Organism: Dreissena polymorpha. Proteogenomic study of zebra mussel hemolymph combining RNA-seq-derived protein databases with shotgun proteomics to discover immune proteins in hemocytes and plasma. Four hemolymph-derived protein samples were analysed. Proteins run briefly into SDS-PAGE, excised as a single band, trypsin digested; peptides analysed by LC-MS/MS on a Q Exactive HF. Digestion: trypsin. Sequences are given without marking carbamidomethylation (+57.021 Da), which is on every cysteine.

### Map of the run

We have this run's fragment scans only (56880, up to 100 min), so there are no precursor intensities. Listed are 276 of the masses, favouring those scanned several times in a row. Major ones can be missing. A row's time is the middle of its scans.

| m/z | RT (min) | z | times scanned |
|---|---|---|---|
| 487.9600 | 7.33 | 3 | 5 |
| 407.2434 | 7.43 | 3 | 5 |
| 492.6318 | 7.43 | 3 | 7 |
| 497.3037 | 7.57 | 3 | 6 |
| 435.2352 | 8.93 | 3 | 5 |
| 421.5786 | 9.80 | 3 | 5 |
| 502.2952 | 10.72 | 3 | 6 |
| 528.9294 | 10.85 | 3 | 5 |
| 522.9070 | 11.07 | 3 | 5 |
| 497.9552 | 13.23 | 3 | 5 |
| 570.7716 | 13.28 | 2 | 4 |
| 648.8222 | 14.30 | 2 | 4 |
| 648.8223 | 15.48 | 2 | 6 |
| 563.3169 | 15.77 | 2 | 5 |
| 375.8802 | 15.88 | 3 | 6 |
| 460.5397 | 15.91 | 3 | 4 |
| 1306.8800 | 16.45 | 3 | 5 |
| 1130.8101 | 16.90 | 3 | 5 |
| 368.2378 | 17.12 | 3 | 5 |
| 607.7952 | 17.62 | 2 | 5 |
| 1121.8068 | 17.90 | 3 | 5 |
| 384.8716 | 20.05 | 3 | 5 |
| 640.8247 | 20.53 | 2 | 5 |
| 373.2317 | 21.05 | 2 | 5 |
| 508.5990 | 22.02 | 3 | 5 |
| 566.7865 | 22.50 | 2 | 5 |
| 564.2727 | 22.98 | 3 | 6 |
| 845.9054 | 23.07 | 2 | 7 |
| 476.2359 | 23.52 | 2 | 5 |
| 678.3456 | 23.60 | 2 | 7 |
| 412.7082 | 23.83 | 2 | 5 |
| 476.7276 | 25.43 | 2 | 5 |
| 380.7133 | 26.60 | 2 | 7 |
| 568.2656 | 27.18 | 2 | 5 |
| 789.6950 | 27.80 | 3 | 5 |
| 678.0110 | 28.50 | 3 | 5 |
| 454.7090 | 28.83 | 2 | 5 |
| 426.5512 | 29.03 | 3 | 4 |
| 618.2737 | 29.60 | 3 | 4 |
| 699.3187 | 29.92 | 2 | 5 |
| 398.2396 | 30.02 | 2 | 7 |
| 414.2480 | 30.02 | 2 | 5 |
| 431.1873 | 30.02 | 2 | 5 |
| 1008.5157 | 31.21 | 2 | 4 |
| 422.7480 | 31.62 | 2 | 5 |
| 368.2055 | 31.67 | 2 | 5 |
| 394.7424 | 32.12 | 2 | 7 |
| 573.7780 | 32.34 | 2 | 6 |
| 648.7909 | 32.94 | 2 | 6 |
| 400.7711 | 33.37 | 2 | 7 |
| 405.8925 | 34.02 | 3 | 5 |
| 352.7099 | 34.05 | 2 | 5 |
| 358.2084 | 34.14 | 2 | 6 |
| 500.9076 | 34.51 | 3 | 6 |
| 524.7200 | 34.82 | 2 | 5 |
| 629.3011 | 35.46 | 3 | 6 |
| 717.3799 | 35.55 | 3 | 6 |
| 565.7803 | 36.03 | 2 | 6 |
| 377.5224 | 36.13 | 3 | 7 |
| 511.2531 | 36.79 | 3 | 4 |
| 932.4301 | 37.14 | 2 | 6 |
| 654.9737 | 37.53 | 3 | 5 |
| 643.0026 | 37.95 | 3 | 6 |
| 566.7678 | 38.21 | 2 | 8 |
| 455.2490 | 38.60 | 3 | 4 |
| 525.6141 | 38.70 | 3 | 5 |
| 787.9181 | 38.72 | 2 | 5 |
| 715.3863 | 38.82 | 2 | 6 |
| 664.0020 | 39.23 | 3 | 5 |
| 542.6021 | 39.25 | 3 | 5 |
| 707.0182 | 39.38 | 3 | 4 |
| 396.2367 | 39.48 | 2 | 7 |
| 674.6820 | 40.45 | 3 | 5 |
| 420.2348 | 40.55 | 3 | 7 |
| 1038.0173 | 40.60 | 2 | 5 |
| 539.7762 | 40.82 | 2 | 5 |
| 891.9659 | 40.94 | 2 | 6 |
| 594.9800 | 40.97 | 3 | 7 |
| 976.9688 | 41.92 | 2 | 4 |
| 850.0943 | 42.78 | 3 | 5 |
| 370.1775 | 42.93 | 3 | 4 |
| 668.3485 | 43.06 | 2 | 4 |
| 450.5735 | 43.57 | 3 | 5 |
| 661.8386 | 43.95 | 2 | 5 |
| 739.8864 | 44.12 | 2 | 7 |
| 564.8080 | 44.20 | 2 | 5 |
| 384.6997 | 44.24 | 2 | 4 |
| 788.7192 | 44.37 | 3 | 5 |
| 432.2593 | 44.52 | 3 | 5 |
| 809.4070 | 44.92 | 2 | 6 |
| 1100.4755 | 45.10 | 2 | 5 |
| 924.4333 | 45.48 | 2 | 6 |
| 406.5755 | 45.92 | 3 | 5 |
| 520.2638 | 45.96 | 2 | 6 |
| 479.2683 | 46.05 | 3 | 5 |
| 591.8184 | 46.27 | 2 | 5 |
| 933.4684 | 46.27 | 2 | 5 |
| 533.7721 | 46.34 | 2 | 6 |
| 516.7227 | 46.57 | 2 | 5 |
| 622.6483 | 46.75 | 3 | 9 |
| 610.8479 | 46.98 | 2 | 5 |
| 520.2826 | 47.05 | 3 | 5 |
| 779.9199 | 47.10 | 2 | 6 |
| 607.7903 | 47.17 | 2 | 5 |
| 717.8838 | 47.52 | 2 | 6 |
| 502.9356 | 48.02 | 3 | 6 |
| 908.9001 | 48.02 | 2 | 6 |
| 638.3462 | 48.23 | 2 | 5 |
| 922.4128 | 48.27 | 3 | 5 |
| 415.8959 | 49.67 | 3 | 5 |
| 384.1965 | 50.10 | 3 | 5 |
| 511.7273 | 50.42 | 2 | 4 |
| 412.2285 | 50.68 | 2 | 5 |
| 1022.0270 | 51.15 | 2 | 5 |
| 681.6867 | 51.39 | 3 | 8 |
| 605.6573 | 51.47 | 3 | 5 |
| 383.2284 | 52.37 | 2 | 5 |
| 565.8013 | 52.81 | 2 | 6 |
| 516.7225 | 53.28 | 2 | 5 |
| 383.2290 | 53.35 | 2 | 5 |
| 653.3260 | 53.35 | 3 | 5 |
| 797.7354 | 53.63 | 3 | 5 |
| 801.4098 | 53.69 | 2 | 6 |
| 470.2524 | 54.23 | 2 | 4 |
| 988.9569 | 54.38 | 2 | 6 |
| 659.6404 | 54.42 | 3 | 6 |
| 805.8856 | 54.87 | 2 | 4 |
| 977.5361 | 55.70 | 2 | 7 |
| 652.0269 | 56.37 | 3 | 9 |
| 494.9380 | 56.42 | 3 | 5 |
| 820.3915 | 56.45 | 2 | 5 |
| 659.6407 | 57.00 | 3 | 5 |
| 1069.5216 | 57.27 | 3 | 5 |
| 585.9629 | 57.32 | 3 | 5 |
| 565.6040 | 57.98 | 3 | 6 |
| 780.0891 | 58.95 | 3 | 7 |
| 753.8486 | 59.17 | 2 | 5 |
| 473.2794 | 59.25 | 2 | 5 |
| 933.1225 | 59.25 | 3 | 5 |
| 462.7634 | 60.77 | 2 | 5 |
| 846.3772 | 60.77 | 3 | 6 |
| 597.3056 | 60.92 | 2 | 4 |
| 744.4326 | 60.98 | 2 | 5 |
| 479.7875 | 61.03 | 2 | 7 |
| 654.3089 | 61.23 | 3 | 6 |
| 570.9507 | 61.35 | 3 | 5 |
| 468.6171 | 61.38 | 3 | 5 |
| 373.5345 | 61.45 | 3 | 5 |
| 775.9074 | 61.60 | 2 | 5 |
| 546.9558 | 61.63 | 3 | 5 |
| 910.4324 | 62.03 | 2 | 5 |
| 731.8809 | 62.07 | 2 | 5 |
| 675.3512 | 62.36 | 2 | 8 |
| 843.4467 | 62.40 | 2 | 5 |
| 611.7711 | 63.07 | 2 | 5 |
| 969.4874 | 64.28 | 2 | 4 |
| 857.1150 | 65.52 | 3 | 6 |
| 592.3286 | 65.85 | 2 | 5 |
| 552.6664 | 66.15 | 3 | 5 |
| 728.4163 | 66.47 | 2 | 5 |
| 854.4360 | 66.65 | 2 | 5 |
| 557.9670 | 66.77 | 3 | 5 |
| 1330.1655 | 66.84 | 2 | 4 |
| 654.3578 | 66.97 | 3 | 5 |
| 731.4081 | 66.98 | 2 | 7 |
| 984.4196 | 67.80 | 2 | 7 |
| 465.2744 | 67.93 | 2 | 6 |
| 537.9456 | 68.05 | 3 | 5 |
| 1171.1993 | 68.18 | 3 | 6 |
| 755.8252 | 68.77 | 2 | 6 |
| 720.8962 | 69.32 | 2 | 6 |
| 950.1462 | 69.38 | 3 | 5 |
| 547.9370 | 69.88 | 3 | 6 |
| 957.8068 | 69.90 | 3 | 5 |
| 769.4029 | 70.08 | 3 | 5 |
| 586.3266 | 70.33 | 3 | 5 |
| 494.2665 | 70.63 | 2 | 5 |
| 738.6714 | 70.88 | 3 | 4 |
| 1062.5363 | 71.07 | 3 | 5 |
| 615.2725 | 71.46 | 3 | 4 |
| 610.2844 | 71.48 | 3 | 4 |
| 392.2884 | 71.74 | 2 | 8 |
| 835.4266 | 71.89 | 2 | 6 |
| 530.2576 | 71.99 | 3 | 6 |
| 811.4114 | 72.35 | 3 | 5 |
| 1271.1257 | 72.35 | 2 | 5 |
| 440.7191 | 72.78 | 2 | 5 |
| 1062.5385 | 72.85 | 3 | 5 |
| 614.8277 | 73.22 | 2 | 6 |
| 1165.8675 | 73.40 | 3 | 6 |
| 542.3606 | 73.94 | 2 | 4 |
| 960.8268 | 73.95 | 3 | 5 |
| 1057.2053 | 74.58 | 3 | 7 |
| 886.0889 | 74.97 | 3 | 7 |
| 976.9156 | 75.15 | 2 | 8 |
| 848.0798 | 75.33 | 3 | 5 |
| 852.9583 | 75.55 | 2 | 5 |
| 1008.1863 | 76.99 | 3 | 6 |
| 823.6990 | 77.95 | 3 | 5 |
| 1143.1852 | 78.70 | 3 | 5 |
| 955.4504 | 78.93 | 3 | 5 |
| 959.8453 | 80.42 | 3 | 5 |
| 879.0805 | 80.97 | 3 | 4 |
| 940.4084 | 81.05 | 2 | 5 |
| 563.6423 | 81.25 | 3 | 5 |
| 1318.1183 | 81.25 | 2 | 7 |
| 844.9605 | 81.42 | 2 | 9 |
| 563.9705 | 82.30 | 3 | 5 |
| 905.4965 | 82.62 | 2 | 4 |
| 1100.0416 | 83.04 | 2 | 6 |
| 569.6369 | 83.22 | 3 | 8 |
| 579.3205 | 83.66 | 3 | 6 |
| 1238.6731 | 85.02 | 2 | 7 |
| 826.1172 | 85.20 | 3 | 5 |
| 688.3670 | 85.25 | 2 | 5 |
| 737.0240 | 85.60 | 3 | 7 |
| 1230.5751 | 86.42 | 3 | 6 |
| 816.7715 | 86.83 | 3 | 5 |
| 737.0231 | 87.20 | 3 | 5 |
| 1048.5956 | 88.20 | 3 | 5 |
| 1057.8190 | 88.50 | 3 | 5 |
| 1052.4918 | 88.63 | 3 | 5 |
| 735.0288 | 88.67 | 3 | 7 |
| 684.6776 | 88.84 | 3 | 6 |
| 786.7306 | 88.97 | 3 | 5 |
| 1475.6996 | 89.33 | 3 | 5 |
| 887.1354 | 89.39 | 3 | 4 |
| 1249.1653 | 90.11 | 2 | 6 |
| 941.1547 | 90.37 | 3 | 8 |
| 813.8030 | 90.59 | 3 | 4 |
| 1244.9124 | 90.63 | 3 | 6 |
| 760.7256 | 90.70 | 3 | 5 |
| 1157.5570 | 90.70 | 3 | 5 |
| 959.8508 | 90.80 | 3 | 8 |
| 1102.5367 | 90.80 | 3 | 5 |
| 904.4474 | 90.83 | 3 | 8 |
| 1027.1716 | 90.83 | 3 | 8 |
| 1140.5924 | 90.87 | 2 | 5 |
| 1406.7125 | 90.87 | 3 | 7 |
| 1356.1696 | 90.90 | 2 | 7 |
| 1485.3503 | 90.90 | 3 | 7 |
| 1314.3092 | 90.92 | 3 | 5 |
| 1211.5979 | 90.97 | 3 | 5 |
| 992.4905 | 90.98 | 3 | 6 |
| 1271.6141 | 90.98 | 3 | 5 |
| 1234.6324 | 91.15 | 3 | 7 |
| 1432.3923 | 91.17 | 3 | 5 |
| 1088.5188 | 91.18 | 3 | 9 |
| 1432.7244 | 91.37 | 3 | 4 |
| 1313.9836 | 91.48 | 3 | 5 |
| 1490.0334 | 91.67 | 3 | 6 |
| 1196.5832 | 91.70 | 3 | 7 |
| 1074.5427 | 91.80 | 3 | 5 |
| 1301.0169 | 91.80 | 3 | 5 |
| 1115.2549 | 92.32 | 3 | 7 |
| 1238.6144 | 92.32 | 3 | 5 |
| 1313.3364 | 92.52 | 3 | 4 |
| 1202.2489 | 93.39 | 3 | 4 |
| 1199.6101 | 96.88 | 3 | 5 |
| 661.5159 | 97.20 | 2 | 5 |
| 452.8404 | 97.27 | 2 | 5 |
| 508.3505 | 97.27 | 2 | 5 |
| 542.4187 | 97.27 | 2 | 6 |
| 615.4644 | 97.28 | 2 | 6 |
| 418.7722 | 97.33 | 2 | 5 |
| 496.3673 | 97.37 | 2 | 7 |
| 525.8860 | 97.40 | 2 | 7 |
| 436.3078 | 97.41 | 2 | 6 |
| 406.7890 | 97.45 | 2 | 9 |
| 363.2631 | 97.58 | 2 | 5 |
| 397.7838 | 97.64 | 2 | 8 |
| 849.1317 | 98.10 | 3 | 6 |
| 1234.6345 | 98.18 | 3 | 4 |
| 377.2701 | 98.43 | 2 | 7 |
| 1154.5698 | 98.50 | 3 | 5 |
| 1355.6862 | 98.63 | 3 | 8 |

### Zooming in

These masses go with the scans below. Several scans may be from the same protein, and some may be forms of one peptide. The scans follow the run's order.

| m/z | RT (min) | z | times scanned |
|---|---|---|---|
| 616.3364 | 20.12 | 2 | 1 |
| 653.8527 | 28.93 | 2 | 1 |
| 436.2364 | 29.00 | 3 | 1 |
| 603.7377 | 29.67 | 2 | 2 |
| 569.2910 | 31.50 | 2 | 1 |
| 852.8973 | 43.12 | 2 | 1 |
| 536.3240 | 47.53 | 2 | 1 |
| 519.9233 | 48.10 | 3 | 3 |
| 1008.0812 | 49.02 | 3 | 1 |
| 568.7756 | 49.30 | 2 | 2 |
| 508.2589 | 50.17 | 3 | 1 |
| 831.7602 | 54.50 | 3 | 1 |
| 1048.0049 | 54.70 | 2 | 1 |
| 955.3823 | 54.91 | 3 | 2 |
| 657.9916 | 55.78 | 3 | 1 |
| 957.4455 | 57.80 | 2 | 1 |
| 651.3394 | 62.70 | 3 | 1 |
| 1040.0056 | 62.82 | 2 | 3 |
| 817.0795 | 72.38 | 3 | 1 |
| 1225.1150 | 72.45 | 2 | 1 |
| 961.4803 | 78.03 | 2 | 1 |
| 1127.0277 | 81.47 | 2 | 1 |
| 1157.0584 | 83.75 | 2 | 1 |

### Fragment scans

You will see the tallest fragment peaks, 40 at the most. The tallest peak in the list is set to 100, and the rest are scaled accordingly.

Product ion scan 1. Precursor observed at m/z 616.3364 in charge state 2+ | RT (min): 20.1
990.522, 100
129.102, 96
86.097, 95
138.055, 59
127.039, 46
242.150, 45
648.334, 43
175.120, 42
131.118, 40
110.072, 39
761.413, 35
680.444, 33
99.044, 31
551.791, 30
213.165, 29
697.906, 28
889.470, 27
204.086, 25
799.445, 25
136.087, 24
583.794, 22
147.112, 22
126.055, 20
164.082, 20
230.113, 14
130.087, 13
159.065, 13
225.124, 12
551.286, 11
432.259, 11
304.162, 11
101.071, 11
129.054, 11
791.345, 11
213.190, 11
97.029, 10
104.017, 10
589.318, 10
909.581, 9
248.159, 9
Peptide: LQTQLSEKER
Certainty: near certain
From: PDZ domain-containing protein (DPMN_078432, A0A9D4BQH5)
Peak labels: 175.120: y1 +R | 304.162: y2 +E | 432.259: y3 +K | 648.334: y5 +SE | 761.413: y6 +L | 889.470: y7 +Q | 990.522: y8 +T | 242.150: b2 +LQ | 551.286: y9-NH3 2+ | 225.124: b2-NH3 | 86.097: imm(L/I) | 101.071: imm(Q)

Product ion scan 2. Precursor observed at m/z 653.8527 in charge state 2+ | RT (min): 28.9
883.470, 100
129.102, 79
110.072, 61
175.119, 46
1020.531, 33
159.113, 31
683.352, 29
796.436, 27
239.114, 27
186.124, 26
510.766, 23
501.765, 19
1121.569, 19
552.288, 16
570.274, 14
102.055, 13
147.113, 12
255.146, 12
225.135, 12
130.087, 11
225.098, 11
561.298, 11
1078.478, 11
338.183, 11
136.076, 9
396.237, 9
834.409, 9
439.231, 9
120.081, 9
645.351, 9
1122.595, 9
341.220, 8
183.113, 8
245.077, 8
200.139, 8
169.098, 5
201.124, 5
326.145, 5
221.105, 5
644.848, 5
Peptide: GKTHSLLMTYR
Certainty: near certain
From: Integrin beta (DPMN_058430, A0A9D4C1R3)
Peak labels: 175.119: y1 +R | 338.183: y2 +Y | 439.231: y3 +T | 570.274: y4 +M | 683.352: y5 +L | 796.436: y6 +L | 883.470: y7 +S | 1020.531: y8 +H | 510.766: y8 2+ | 1121.569: y9 +T | 561.298: y9 2+ | 186.124: b2 +GK | 501.765: y8-H2O 2+ | 552.288: y9-H2O 2+ | 169.098: b2-NH3 | 644.848: p-H2O 2+ | 183.113: int. SL-H2O | 201.124: int. SL | 221.105: int. TH-H2O | 225.098: int. HS | 239.114: int. TH | 326.145: int. THS | 110.072: imm(H) | 136.076: imm(Y)

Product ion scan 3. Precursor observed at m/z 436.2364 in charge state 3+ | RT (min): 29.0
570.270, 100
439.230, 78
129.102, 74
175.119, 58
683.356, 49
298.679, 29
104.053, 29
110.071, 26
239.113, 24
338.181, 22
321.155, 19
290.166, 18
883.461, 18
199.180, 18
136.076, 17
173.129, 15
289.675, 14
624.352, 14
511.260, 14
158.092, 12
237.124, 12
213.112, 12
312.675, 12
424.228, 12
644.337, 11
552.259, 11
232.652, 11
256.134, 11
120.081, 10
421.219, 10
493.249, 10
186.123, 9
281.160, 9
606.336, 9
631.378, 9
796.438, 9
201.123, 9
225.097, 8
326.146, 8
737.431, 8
Same neutral mass as scan 2, in a different charge state and at about the same time. Shared peaks include that scan's b2, y1, y2, y3, y4, y5, y6 and y7.
Peptide: GKTHSLLMTYR
Certainty: near certain
From: Integrin beta (DPMN_058430, A0A9D4C1R3)
Peak labels: 175.119: y1 +R | 338.181: y2 +Y | 439.230: y3 +T | 570.270: y4 +M | 683.356: y5 +L | 796.438: y6 +L | 883.461: y7 +S | 186.123: b2 +GK | 424.228: b4 +TH | 511.260: b5 +S | 256.134: b5 2+ | 624.352: b6 +L | 312.675: b6 2+ | 737.431: b7 +L | 158.092: y1-NH3 | 321.155: y2-NH3 | 421.219: y3-H2O | 552.259: y4-H2O | 493.249: b5-H2O | 606.336: b6-H2O | 173.129: int. SL-CO | 201.123: int. SL | 225.097: int. HS | 239.113: int. TH | 326.146: int. THS | 104.053: imm(M) | 110.071: imm(H) | 136.076: imm(Y)

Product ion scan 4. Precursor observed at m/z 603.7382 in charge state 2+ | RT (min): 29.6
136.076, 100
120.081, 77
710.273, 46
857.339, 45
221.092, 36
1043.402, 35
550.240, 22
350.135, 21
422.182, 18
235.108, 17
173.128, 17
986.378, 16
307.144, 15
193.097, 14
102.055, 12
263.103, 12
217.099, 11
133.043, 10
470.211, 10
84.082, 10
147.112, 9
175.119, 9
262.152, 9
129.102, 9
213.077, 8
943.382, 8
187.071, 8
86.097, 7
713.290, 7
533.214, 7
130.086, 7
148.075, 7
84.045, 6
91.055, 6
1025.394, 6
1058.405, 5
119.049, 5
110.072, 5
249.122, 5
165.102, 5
Peptide: YGEFCQCSR
Certainty: near certain
From: Integrin beta (DPMN_058430, A0A9D4C1R3)
Peak labels: 175.119: y1 +R | 262.152: y2 +S | 422.182: y3 +C | 550.240: y4 +Q | 710.273: y5 +C | 857.339: y6 +F | 986.378: y7 +E | 1043.402: y8 +G | 221.092: b2 +YG | 350.135: b3 +E | 533.214: y4-NH3 | 1025.394: y8-H2O | 193.097: a2 | 187.071: int. GE | 84.045: imm(E-H2O) | 102.055: imm(E) | 120.081: imm(F) | 133.043: imm(C(cam)) | 136.076: imm(Y)

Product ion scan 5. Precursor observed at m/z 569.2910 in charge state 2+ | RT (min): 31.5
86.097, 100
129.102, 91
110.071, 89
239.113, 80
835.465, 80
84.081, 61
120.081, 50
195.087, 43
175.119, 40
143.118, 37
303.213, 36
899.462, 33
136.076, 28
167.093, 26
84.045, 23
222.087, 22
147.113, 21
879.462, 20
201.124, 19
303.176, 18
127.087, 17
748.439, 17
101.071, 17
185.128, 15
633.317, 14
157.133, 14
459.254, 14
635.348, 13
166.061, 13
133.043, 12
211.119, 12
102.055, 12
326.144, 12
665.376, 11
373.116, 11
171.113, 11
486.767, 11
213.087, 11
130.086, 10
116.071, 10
Peptide: THSLLM[+15.9949]TYR
Certainty: very likely
From: Integrin beta (DPMN_058430, A0A9D4C1R3)
Peak labels: 175.119: y1 +R | 899.462: y7 | 239.113: b2 +TH | 326.144: b3 +S | 635.348: y5-CH4SO | 748.439: y6-CH4SO | 835.465: y7-CH4SO | 211.119: a2 | 86.097: imm(L/I) | 110.071: imm(H) | 136.076: imm(Y)

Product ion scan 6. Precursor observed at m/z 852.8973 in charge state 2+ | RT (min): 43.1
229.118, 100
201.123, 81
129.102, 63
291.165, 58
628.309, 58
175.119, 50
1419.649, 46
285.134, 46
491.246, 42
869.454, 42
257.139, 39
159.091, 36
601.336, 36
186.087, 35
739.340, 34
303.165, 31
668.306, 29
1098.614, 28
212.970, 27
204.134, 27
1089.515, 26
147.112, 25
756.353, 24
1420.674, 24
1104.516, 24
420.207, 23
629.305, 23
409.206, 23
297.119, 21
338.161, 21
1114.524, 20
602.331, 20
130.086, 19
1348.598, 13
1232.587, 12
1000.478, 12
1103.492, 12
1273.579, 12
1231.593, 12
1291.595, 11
Peptide: HFAAYN[+0.9840]GPEDLPESR with an M+1 precursor
Certainty: toss-up
From: Fibronectin type III-like domain-containing protein (DPMN_042668, A0A9D4D0X4), if the peptide is right
Peak labels: 175.119: y1 +R | 601.336: y5 | 1348.598: y12 | 1419.649: y13 +A | 285.134: b2 +HF | 338.161: b3-H2O | 409.206: b4-H2O | 257.139: a2

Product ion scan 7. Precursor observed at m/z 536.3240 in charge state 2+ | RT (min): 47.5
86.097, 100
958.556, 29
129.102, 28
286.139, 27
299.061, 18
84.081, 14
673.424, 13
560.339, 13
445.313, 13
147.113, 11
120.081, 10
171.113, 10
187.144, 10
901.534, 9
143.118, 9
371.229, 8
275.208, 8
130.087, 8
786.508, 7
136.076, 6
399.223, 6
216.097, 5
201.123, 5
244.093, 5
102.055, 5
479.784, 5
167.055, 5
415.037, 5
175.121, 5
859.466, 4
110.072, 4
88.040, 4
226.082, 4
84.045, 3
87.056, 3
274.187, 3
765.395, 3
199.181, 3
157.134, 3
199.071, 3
Peptide: IGDLIDGLKK
Certainty: near certain
From: Integrin beta (DPMN_058430, A0A9D4C1R3)
Peak labels: 147.113: y1 +K | 275.208: y2 +K | 445.313: y4 +GL | 560.339: y5 +D | 673.424: y6 +I | 786.508: y7 +L | 901.534: y8 +D | 958.556: y9 +G | 479.784: y9 2+ | 171.113: b2 +IG | 286.139: b3 +D | 399.223: b4 +L | 129.102: y1-H2O | 130.087: y1-NH3 | 143.118: a2 | 371.229: a4 | 84.081: imm(K-NH3) | 86.097: imm(L/I) | 88.040: imm(D)

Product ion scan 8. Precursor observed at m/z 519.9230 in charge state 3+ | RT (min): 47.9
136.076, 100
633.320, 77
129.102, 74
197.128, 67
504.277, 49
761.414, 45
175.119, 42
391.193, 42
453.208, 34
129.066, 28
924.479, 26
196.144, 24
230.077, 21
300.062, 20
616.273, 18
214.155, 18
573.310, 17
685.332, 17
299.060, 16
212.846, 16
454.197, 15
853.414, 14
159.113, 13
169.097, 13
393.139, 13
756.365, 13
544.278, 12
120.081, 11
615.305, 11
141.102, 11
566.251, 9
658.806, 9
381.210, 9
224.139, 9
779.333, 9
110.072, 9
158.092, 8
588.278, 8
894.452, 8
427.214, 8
Peptide: QINDYYKELSER
Certainty: near certain
From: Integrin beta (DPMN_058430, A0A9D4C1R3)
Peak labels: 175.119: y1 +R | 391.193: y3 +SE | 504.277: y4 +L | 633.320: y5 +E | 761.414: y6 +K | 381.210: y6 2+ | 924.479: y7 +Y | 544.278: y8 2+ +Y | 658.806: y10 2+ +ND | 158.092: y1-NH3 | 615.305: y5-H2O | 224.139: b2-H2O | 453.208: b4-H2O | 454.197: b4-NH3 | 616.273: b5-H2O | 779.333: b6-H2O | 214.155: a2 | 230.077: int. ND | 393.139: int. NDY | 136.076: imm(Y)

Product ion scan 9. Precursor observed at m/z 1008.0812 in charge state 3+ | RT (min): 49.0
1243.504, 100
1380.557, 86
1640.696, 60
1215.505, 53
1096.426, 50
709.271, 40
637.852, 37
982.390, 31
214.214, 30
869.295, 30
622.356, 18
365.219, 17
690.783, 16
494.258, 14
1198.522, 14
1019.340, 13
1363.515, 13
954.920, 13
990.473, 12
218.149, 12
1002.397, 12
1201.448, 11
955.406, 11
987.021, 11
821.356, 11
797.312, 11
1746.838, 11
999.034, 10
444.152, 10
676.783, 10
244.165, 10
Peptide: RYCNDCINFHPDCAWCN[+0.9840]DKEFAK with an M+1 precursor
Certainty: toss-up
Runners-up: RYCNDCINFHPDCAWCNDKEFAK with an M+2 precursor, toss-up
From: Integrin beta (DPMN_058430, A0A9D4C1R3)
Peak labels for the first candidate: 218.149: y2 +AK | 365.219: y3 +F | 494.258: y4 +E | 622.356: y5 +K | 1198.522: y9 | 709.271: b5 | 869.295: b6 +C | 982.390: b7 +I | 1096.426: b8 +N | 1243.504: b9 +F | 1380.557: b10 +H | 690.783: b10 2+ | 1363.515: b10-NH3 | 1215.505: a9 | 444.152: int. PDCA

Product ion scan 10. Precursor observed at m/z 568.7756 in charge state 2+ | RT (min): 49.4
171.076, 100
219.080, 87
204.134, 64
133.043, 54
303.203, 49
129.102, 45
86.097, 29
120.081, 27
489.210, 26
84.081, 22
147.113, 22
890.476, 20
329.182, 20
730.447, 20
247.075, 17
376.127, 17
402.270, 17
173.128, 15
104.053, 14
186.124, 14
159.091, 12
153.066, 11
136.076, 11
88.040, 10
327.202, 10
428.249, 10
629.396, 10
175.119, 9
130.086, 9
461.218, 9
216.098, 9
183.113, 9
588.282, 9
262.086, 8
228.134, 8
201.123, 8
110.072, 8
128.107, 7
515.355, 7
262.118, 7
Peptide: DMCTNLVVGK
Certainty: near certain
From: Integrin beta (DPMN_058430, A0A9D4C1R3)
Peak labels: 147.113: y1 +K | 204.134: y2 +G | 303.203: y3 +V | 402.270: y4 +V | 515.355: y5 +L | 629.396: y6 +N | 730.447: y7 +T | 890.476: y8 +C | 247.075: b2 +DM | 129.102: y1-H2O | 130.086: y1-NH3 | 186.124: y2-H2O | 88.040: a1 | 219.080: a2 | 216.098: int. TN | 228.134: int. NL | 262.086: int. CT | 327.202: int. NLV | 329.182: int. TNL | 376.127: int. CTN | 428.249: int. TNLV | 489.210: int. CTNL | 84.081: imm(K-NH3) | 86.097: imm(L/I) | 104.053: imm(M) | 133.043: imm(C(cam))

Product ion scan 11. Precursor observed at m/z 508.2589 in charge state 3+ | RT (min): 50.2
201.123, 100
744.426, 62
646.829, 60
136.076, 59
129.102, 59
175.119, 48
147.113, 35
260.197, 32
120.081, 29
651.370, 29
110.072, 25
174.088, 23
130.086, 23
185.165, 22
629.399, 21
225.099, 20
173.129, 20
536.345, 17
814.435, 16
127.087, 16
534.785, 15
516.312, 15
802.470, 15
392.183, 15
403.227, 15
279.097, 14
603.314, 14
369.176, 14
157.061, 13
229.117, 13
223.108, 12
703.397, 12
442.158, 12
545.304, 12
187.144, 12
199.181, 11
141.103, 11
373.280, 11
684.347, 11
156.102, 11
Peptide: DISHIRDFSQFR with an M+2 precursor
Certainty: very likely
From: PDZ domain-containing protein (DPMN_078432, A0A9D4BQH5)
Peak labels: 175.119: y1 +R | 684.347: y5 | 534.785: y8 2+ +IRD | 603.314: y9 2+ +H | 646.829: y10 2+ +S | 229.117: b2 +DI | 201.123: a2 | 110.072: imm(H) | 120.081: imm(F)

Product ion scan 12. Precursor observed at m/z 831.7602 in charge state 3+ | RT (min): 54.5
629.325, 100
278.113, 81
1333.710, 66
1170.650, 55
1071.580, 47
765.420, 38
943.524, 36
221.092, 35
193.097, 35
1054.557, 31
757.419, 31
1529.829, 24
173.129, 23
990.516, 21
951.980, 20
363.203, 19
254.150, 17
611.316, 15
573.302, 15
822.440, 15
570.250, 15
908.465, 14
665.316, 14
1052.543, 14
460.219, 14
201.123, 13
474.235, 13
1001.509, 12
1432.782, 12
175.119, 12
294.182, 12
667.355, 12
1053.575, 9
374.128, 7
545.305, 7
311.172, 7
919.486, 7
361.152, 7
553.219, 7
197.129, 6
Peptide: GYGLTVSGDNPVYVQSVKPGGAAEK
Certainty: near certain
From: PDZ domain-containing protein (DPMN_078432, A0A9D4BQH5)
Peak labels: 629.325: y7 | 757.419: y8 +K | 943.524: y10 +SV | 1071.580: y11 +Q | 1170.650: y12 +V | 1333.710: y13 +Y | 667.355: y13 2+ | 1432.782: y14 +V | 1529.829: y15 +P | 765.420: y15 2+ | 822.440: y16 2+ +N | 908.465: y18 2+ +GD | 951.980: y19 2+ +S | 1001.509: y20 2+ +V | 221.092: b2 +GY | 278.113: b3 +G | 611.316: y7-H2O | 1053.575: y11-H2O | 1054.557: y11-NH3 | 474.235: b5-H2O | 573.302: b6-H2O | 193.097: a2 | 173.129: int. TV-CO | 197.129: int. PV | 201.123: int. TV | 311.172: int. NPV | 374.128: int. SGDN

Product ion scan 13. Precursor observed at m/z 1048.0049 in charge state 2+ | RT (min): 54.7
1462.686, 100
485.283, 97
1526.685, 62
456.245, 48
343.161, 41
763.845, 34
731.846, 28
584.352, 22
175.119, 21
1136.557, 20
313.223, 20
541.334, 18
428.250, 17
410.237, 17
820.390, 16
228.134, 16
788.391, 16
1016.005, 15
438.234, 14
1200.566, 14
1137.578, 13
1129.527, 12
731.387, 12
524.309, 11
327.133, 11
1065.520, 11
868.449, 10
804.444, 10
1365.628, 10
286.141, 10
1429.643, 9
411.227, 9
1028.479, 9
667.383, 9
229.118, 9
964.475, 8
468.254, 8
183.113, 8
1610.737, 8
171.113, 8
Peptide: LGGIDLPNDATCHM[+15.9949]VPNVR
Certainty: near certain
From: Integrin beta (DPMN_058430, A0A9D4C1R3)
Peak labels: 175.119: y1 +R | 485.283: y4 +PNV | 584.352: y5 +V | 731.387: y6 +M[+15.9949] | 868.449: y7 +H | 1028.479: y8 +C | 1129.527: y9 +T | 1200.566: y10 +A | 1429.643: y12 +ND | 1526.685: y13 +P | 763.845: y13 2+ | 820.390: y14 2+ +L | 171.113: b2 +LG | 228.134: b3 +G | 456.245: b5 +ID | 1610.737: b15 | 468.254: y4-NH3 | 804.444: y7-CH4SO | 964.475: y8-CH4SO | 1065.520: y9-CH4SO | 1136.557: y10-CH4SO | 1365.628: y12-CH4SO | 1462.686: y13-CH4SO | 731.846: y13-CH4SO 2+ | 788.391: y14-CH4SO 2+ | 438.234: b5-H2O | 428.250: a5 | 1016.005: p-CH4SO 2+ | 229.118: int. ID | 286.141: int. GID | 327.133: int. PND | 343.161: int. GGID | 410.237: int. VPNV

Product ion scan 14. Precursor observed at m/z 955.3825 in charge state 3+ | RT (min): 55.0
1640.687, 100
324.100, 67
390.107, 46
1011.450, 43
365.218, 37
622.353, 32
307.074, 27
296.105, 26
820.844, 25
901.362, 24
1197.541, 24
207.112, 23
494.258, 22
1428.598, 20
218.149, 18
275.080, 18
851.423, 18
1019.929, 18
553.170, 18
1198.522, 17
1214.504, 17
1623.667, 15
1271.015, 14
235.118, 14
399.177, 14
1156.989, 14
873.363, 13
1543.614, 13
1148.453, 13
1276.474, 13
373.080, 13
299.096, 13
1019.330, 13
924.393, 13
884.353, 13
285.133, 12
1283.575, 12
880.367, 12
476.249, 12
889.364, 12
Peptide: YCNDCINFHPDCAWCNDKEFAK
Certainty: near certain
From: Integrin beta (DPMN_058430, A0A9D4C1R3)
Peak labels: 218.149: y2 +AK | 365.218: y3 +F | 494.258: y4 +E | 622.353: y5 +K | 851.423: y7 +ND | 1011.450: y8 +C | 1197.541: y9 +W | 1428.598: y11 +CA | 1543.614: y12 +D | 1640.687: y13 +P | 820.844: y13 2+ | 889.364: y14 2+ +H | 1019.929: y16 2+ +NF | 1271.015: y20 2+ | 324.100: b2 +YC | 553.170: b4 +ND | 476.249: y4-H2O | 1623.667: y13-NH3 | 880.367: y14-H2O 2+ | 296.105: a2 | 235.118: int. HP | 275.080: int. CN | 285.133: int. FH | 390.107: int. CND | 399.177: int. NFH

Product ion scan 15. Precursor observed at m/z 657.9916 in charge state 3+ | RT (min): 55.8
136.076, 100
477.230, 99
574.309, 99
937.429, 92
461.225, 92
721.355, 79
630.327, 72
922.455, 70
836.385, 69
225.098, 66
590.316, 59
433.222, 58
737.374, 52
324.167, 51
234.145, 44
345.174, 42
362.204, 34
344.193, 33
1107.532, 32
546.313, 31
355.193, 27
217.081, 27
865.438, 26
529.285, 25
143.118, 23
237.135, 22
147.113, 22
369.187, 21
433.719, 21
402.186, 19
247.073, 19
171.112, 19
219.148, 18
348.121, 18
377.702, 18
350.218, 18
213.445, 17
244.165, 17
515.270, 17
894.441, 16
Peptide: SHVHLYQGLTDMIDQSK
Certainty: near certain
From: Integrin beta (DPMN_058430, A0A9D4C1R3)
Peak labels: 147.113: y1 +K | 234.145: y2 +S | 362.204: y3 +Q | 477.230: y4 +D | 590.316: y5 +I | 721.355: y6 +M | 836.385: y7 +D | 937.429: y8 +T | 1107.532: y10 +GL | 225.098: b2 +SH | 324.167: b3 +V | 461.225: b4 +H | 574.309: b5 +L | 737.374: b6 +Y | 369.187: b6 2+ | 865.438: b7 +Q | 433.222: b7 2+ | 922.455: b8 +G | 344.193: y3-H2O | 345.174: y3-NH3 | 546.313: a5 | 143.118: int. GL-CO | 171.112: int. GL | 217.081: int. TD | 237.135: int. HV | 247.073: int. DM | 348.121: int. TDM | 350.218: int. VHL | 136.076: imm(Y)

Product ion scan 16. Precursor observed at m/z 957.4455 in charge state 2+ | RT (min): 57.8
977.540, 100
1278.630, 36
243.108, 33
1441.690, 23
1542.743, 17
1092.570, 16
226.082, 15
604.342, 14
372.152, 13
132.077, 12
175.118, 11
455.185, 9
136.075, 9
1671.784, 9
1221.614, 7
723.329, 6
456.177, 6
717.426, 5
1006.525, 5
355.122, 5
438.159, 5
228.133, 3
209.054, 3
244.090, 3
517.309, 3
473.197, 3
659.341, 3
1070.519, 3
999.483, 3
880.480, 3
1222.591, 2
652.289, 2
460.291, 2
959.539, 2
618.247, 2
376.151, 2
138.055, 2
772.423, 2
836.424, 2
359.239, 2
Peptide: NQETYGEDPYLSGTLAR
Certainty: near certain
From: Fibronectin type III-like domain-containing protein (DPMN_042668, A0A9D4D0X4)
Peak labels: 175.118: y1 +R | 359.239: y3 +LA | 460.291: y4 +T | 517.309: y5 +G | 604.342: y6 +S | 717.426: y7 +L | 880.480: y8 +Y | 977.540: y9 +P | 1092.570: y10 +D | 1221.614: y11 +E | 1278.630: y12 +G | 1441.690: y13 +Y | 1542.743: y14 +T | 1671.784: y15 +E | 243.108: b2 +NQ | 372.152: b3 +E | 473.197: b4 +T | 959.539: y9-H2O | 226.082: b2-NH3 | 355.122: b3-NH3 | 455.185: b4-H2O | 456.177: b4-NH3 | 618.247: b5-H2O | 376.151: int. DPY | 136.075: imm(Y)

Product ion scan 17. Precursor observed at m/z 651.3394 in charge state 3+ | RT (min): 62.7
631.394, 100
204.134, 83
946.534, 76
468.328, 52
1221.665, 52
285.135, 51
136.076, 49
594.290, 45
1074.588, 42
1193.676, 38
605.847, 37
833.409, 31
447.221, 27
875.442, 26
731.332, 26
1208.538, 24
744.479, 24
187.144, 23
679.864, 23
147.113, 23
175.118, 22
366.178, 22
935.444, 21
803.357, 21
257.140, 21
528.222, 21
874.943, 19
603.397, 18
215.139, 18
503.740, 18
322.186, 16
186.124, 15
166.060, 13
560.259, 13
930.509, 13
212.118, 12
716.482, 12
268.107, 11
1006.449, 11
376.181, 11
Peptide: RVLVYISDAGFHFAGDGK
Certainty: near certain
From: Integrin beta (DPMN_058430, A0A9D4C1R3)
Peak labels: 147.113: y1 +K | 204.134: y2 +G | 376.181: y4 +GD | 447.221: y5 +A | 594.290: y6 +F | 366.178: y7 2+ +H | 935.444: y9 +GF | 503.740: y10 2+ +A | 1208.538: y12 +SD | 468.328: b4 | 631.394: b5 +Y | 744.479: b6 +I | 946.534: b8 +SD | 1074.588: b10 +AG | 1221.665: b11 +F | 679.864: b12 2+ +H | 874.943: b16 2+ | 186.124: y2-H2O | 603.397: a5 | 716.482: a6 | 1193.676: a11 | 257.140: int. FH-CO | 285.135: int. FH | 136.076: imm(Y) | 875.442: b16 2+ isotope

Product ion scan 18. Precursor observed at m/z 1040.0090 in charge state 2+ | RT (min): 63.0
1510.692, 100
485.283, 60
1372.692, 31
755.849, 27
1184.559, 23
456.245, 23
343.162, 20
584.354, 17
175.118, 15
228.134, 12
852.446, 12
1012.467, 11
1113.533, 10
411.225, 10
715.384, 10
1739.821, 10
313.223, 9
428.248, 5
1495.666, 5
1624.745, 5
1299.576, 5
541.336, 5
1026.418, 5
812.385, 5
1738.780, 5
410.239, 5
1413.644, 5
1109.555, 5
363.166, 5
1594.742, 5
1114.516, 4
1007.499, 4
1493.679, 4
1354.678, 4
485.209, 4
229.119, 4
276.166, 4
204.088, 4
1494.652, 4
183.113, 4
Compared with scan 13, the neutral mass is about 15.99 Da lighter. Shared peaks include scan 13's b3, b5, y1, y4 and y5. Moved by the same mass: that scan's b15 to 1594.742, y6 to 715.384, y7 to 852.446, y8 to 1012.467, y9 to 1113.533.
Peptide: LGGIDLPNDATCHMVPNVR
Certainty: near certain
From: Integrin beta (DPMN_058430, A0A9D4C1R3)
Peak labels: 175.118: y1 +R | 485.283: y4 +PNV | 584.354: y5 +V | 715.384: y6 +M | 852.446: y7 +H | 1012.467: y8 +C | 1113.533: y9 +T | 1184.559: y10 +A | 1299.576: y11 +D | 1413.644: y12 +N | 1510.692: y13 +P | 755.849: y13 2+ | 812.385: y14 2+ +L | 1738.780: y15 +D | 228.134: b3 +LGG | 456.245: b5 +ID | 1495.666: b14 | 1594.742: b15 +V | 1493.679: y13-NH3 | 428.248: a5 | 229.119: int. ID | 343.162: int. GGID | 410.239: int. VPNV

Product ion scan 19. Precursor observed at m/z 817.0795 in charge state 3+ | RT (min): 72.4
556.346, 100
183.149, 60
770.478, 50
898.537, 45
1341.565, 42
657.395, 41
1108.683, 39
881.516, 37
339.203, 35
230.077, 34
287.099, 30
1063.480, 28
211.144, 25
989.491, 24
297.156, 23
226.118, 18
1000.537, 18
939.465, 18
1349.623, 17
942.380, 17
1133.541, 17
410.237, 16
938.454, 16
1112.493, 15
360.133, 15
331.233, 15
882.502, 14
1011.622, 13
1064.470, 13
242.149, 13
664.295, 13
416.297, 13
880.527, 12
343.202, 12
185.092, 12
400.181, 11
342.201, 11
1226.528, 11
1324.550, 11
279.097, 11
Peptide: NDGLKDGSFEYDPIQLTPQAIK
Certainty: near certain
From: Integrin beta (DPMN_058430, A0A9D4C1R3)
Peak labels: 331.233: y3 +AIK | 556.346: y5 +PQ | 657.395: y6 +T | 770.478: y7 +L | 898.537: y8 +Q | 1011.622: y9 +I | 1108.683: y10 +P | 230.077: b2 +ND | 287.099: b3 +G | 400.181: b4 +L | 1063.480: b10 | 1226.528: b11 +Y | 1341.565: b12 +D | 880.527: y8-H2O | 881.516: y8-NH3 | 1324.550: b12-NH3 | 938.454: b17-H2O 2+ | 183.149: int. PI-CO | 211.144: int. PI | 226.118: int. PQ | 242.149: int. IQ | 279.097: int. YD | 297.156: int. PQA | 339.203: int. PIQ | 410.237: int. PQAI

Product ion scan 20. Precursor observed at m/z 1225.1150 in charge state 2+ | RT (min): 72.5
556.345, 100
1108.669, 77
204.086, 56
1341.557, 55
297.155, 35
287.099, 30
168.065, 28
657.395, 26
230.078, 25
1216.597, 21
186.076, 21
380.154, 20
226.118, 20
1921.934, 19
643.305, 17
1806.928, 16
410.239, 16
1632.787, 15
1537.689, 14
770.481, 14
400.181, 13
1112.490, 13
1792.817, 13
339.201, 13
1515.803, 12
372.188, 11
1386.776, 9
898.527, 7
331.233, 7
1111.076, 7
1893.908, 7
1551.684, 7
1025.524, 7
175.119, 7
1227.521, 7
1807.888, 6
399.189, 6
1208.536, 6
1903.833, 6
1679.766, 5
Same neutral mass as scan 19, in a different charge state and at about the same time. The peaks in common include that scan's b4, b12, y3, y5, y6, y7, y8 and y10.
Peptide: NDGLKDGSFEYDPIQLTPQAIK
Certainty: near certain
From: Integrin beta (DPMN_058430, A0A9D4C1R3)
Peak labels: 331.233: y3 +AIK | 556.345: y5 +PQ | 657.395: y6 +T | 770.481: y7 +L | 898.527: y8 +Q | 1108.669: y10 +PI | 1386.776: y12 +YD | 1515.803: y13 +E | 1806.928: y16 +GSF | 1921.934: y17 +D | 1025.524: y18 2+ +K | 230.078: b2 +ND | 287.099: b3 +G | 400.181: b4 +L | 643.305: b6 +KD | 1341.557: b12 | 1551.684: b14 +PI | 1679.766: b15 +Q | 1792.817: b16 +L | 1893.908: b17 +T | 1208.536: b11-H2O | 372.188: a4 | 1216.597: p-NH3 2+ | 226.118: int. PQ | 297.155: int. PQA | 339.201: int. PIQ | 410.239: int. PQAI

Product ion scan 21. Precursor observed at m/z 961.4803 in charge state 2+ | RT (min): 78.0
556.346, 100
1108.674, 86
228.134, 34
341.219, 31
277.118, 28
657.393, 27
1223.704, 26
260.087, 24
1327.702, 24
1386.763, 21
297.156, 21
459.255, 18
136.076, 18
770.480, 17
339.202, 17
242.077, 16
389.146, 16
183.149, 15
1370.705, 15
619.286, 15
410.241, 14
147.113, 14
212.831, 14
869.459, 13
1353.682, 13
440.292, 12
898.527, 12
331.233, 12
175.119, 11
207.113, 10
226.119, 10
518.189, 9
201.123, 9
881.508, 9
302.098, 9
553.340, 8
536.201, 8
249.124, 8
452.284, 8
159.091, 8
Against scan 20, this peptide measures about 527.27 Da lighter. The peaks in common include scan 20's y3, y5, y6, y7, y8, y10 and y12.
Peptide: DGSFEYDPIQLTPQAIK
Certainty: near certain
From: Integrin beta (DPMN_058430, A0A9D4C1R3)
Peak labels: 147.113: y1 +K | 331.233: y3 +AI | 556.346: y5 +PQ | 657.393: y6 +T | 770.480: y7 +L | 898.527: y8 +Q | 1108.674: y10 +PI | 1223.704: y11 +D | 1386.763: y12 +Y | 260.087: b3 +DGS | 536.201: b5 +FE | 881.508: y8-NH3 | 242.077: b3-H2O | 389.146: b4-H2O | 518.189: b5-H2O | 226.119: int. PQ | 249.124: int. FE-CO | 277.118: int. FE | 297.156: int. PQA | 339.202: int. PIQ | 410.241: int. PQAI | 452.284: int. PIQL | 136.076: imm(Y)

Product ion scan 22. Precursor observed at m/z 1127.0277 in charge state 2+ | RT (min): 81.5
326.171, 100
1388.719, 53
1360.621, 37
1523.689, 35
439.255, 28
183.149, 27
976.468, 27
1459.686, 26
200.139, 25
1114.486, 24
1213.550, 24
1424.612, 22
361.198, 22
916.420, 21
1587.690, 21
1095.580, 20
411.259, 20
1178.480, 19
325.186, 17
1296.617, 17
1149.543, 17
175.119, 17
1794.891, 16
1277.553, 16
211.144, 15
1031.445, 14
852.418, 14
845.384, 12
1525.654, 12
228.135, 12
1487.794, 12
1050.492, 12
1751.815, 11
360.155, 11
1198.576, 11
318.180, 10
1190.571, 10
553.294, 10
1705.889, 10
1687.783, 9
Peptide: NLPIDIYFVM[+15.9949]DASYTM[+15.9949]ATR
Certainty: near certain
From: Integrin beta (DPMN_058430, A0A9D4C1R3)
Peak labels: 175.119: y1 +R | 845.384: y7 | 916.420: y8 +A | 1031.445: y9 +D | 1178.480: y10 +M[+15.9949] | 1277.553: y11 +V | 1424.612: y12 +F | 1587.690: y13 +Y | 228.135: b2 +NL | 325.186: b3 +P | 553.294: b5 +ID | 852.418: y8-CH4SO | 1114.486: y10-CH4SO | 1213.550: y11-CH4SO | 1360.621: y12-CH4SO | 1523.689: y13-CH4SO | 200.139: a2 | 326.171: int. PID | 439.255: int. LPID

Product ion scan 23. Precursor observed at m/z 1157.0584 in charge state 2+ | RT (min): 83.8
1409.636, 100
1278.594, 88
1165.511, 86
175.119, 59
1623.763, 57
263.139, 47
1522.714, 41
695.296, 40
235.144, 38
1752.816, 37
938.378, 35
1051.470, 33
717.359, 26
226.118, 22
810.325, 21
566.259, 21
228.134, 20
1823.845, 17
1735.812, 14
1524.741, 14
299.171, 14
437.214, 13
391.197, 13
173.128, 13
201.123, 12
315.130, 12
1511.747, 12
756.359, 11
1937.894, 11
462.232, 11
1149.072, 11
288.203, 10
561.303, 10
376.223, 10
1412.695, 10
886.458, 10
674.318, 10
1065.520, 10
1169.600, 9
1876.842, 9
Peptide: VYLNAETLMLNIQDEEFDR
Certainty: near certain
From: Uncharacterized protein (DPMN_130407, A0A9D4H4M4)
Peak labels: 175.119: y1 +R | 437.214: y3 +FD | 566.259: y4 +E | 695.296: y5 +E | 810.325: y6 +D | 938.378: y7 +Q | 1051.470: y8 +I | 1165.511: y9 +N | 1278.594: y10 +L | 1409.636: y11 +M | 1522.714: y12 +L | 1623.763: y13 +T | 1752.816: y14 +E | 1823.845: y15 +A | 1937.894: y16 +N | 263.139: b2 +VY | 376.223: b3 +L | 561.303: b5 +NA | 886.458: b8-H2O | 235.144: a2 | 228.134: int. LN | 299.171: int. LNA | 315.130: int. NAE | 391.197: int. YLN | 462.232: int. YLNA

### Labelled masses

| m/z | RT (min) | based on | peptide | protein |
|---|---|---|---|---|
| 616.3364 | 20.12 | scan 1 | LQTQLSEKER | PDZ domain-containing protein (A0A9D4BQH5) |
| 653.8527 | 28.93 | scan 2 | GKTHSLLMTYR | Integrin beta (A0A9D4C1R3) |
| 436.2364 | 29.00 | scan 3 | GKTHSLLMTYR | Integrin beta (A0A9D4C1R3) |
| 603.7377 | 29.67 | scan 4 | YGEFCQCSR | Integrin beta (A0A9D4C1R3) |
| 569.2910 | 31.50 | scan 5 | THSLLM[+15.9949]TYR | Integrin beta (A0A9D4C1R3) |
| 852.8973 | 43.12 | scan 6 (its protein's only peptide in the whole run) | HFAAYN[+0.9840]GPEDLPESR with an M+1 precursor (uncertain) | Fibronectin type III-like domain-containing protein (A0A9D4D0X4), if the peptide is right (rests on one peptide) |
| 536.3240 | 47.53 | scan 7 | IGDLIDGLKK | Integrin beta (A0A9D4C1R3) |
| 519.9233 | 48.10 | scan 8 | QINDYYKELSER | Integrin beta (A0A9D4C1R3) |
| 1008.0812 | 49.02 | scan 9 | RYCNDCINFHPDCAWCN[+0.9840]DKEFAK with an M+1 precursor (uncertain) | Integrin beta (A0A9D4C1R3) |
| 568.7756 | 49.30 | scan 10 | DMCTNLVVGK | Integrin beta (A0A9D4C1R3) |
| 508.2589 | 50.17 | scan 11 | DISHIRDFSQFR with an M+2 precursor | PDZ domain-containing protein (A0A9D4BQH5) |
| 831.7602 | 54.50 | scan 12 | GYGLTVSGDNPVYVQSVKPGGAAEK | PDZ domain-containing protein (A0A9D4BQH5) |
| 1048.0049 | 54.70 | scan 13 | LGGIDLPNDATCHM[+15.9949]VPNVR | Integrin beta (A0A9D4C1R3) |
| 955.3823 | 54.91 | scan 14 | YCNDCINFHPDCAWCNDKEFAK | Integrin beta (A0A9D4C1R3) |
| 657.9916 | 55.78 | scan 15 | SHVHLYQGLTDMIDQSK | Integrin beta (A0A9D4C1R3) |
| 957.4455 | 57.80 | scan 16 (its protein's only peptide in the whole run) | NQETYGEDPYLSGTLAR | Fibronectin type III-like domain-containing protein (A0A9D4D0X4) (rests on one peptide) |
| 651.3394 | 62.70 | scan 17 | RVLVYISDAGFHFAGDGK | Integrin beta (A0A9D4C1R3) |
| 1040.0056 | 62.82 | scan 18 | LGGIDLPNDATCHMVPNVR | Integrin beta (A0A9D4C1R3) |
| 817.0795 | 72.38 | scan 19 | NDGLKDGSFEYDPIQLTPQAIK | Integrin beta (A0A9D4C1R3) |
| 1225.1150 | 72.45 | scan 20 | NDGLKDGSFEYDPIQLTPQAIK | Integrin beta (A0A9D4C1R3) |
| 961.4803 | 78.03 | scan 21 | DGSFEYDPIQLTPQAIK | Integrin beta (A0A9D4C1R3) |
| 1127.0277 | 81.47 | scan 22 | NLPIDIYFVM[+15.9949]DASYTM[+15.9949]ATR | Integrin beta (A0A9D4C1R3) |
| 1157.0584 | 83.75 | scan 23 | VYLNAETLMLNIQDEEFDR | Uncharacterized protein (A0A9D4H4M4) |

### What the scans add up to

- Scans 1, 11 and 12: 3 peptides of PDZ domain-containing protein (DPMN_078432, A0A9D4BQH5). These scans cover residues 68-92, 171-182 and 234-243 of its 258 residues.
- Scans 2, 3, 4, 5, 7, 8, 9, 10, 13, 14, 15, 17, 18, 19, 20, 21 and 22: 14 peptides of Integrin beta (DPMN_058430, A0A9D4C1R3). These scans cover residues 29-51, 80-101, 107-117, 121-139, 147-156, 256-292, 335-351, 366-377, 414-423 and 497-505 of its 519 residues.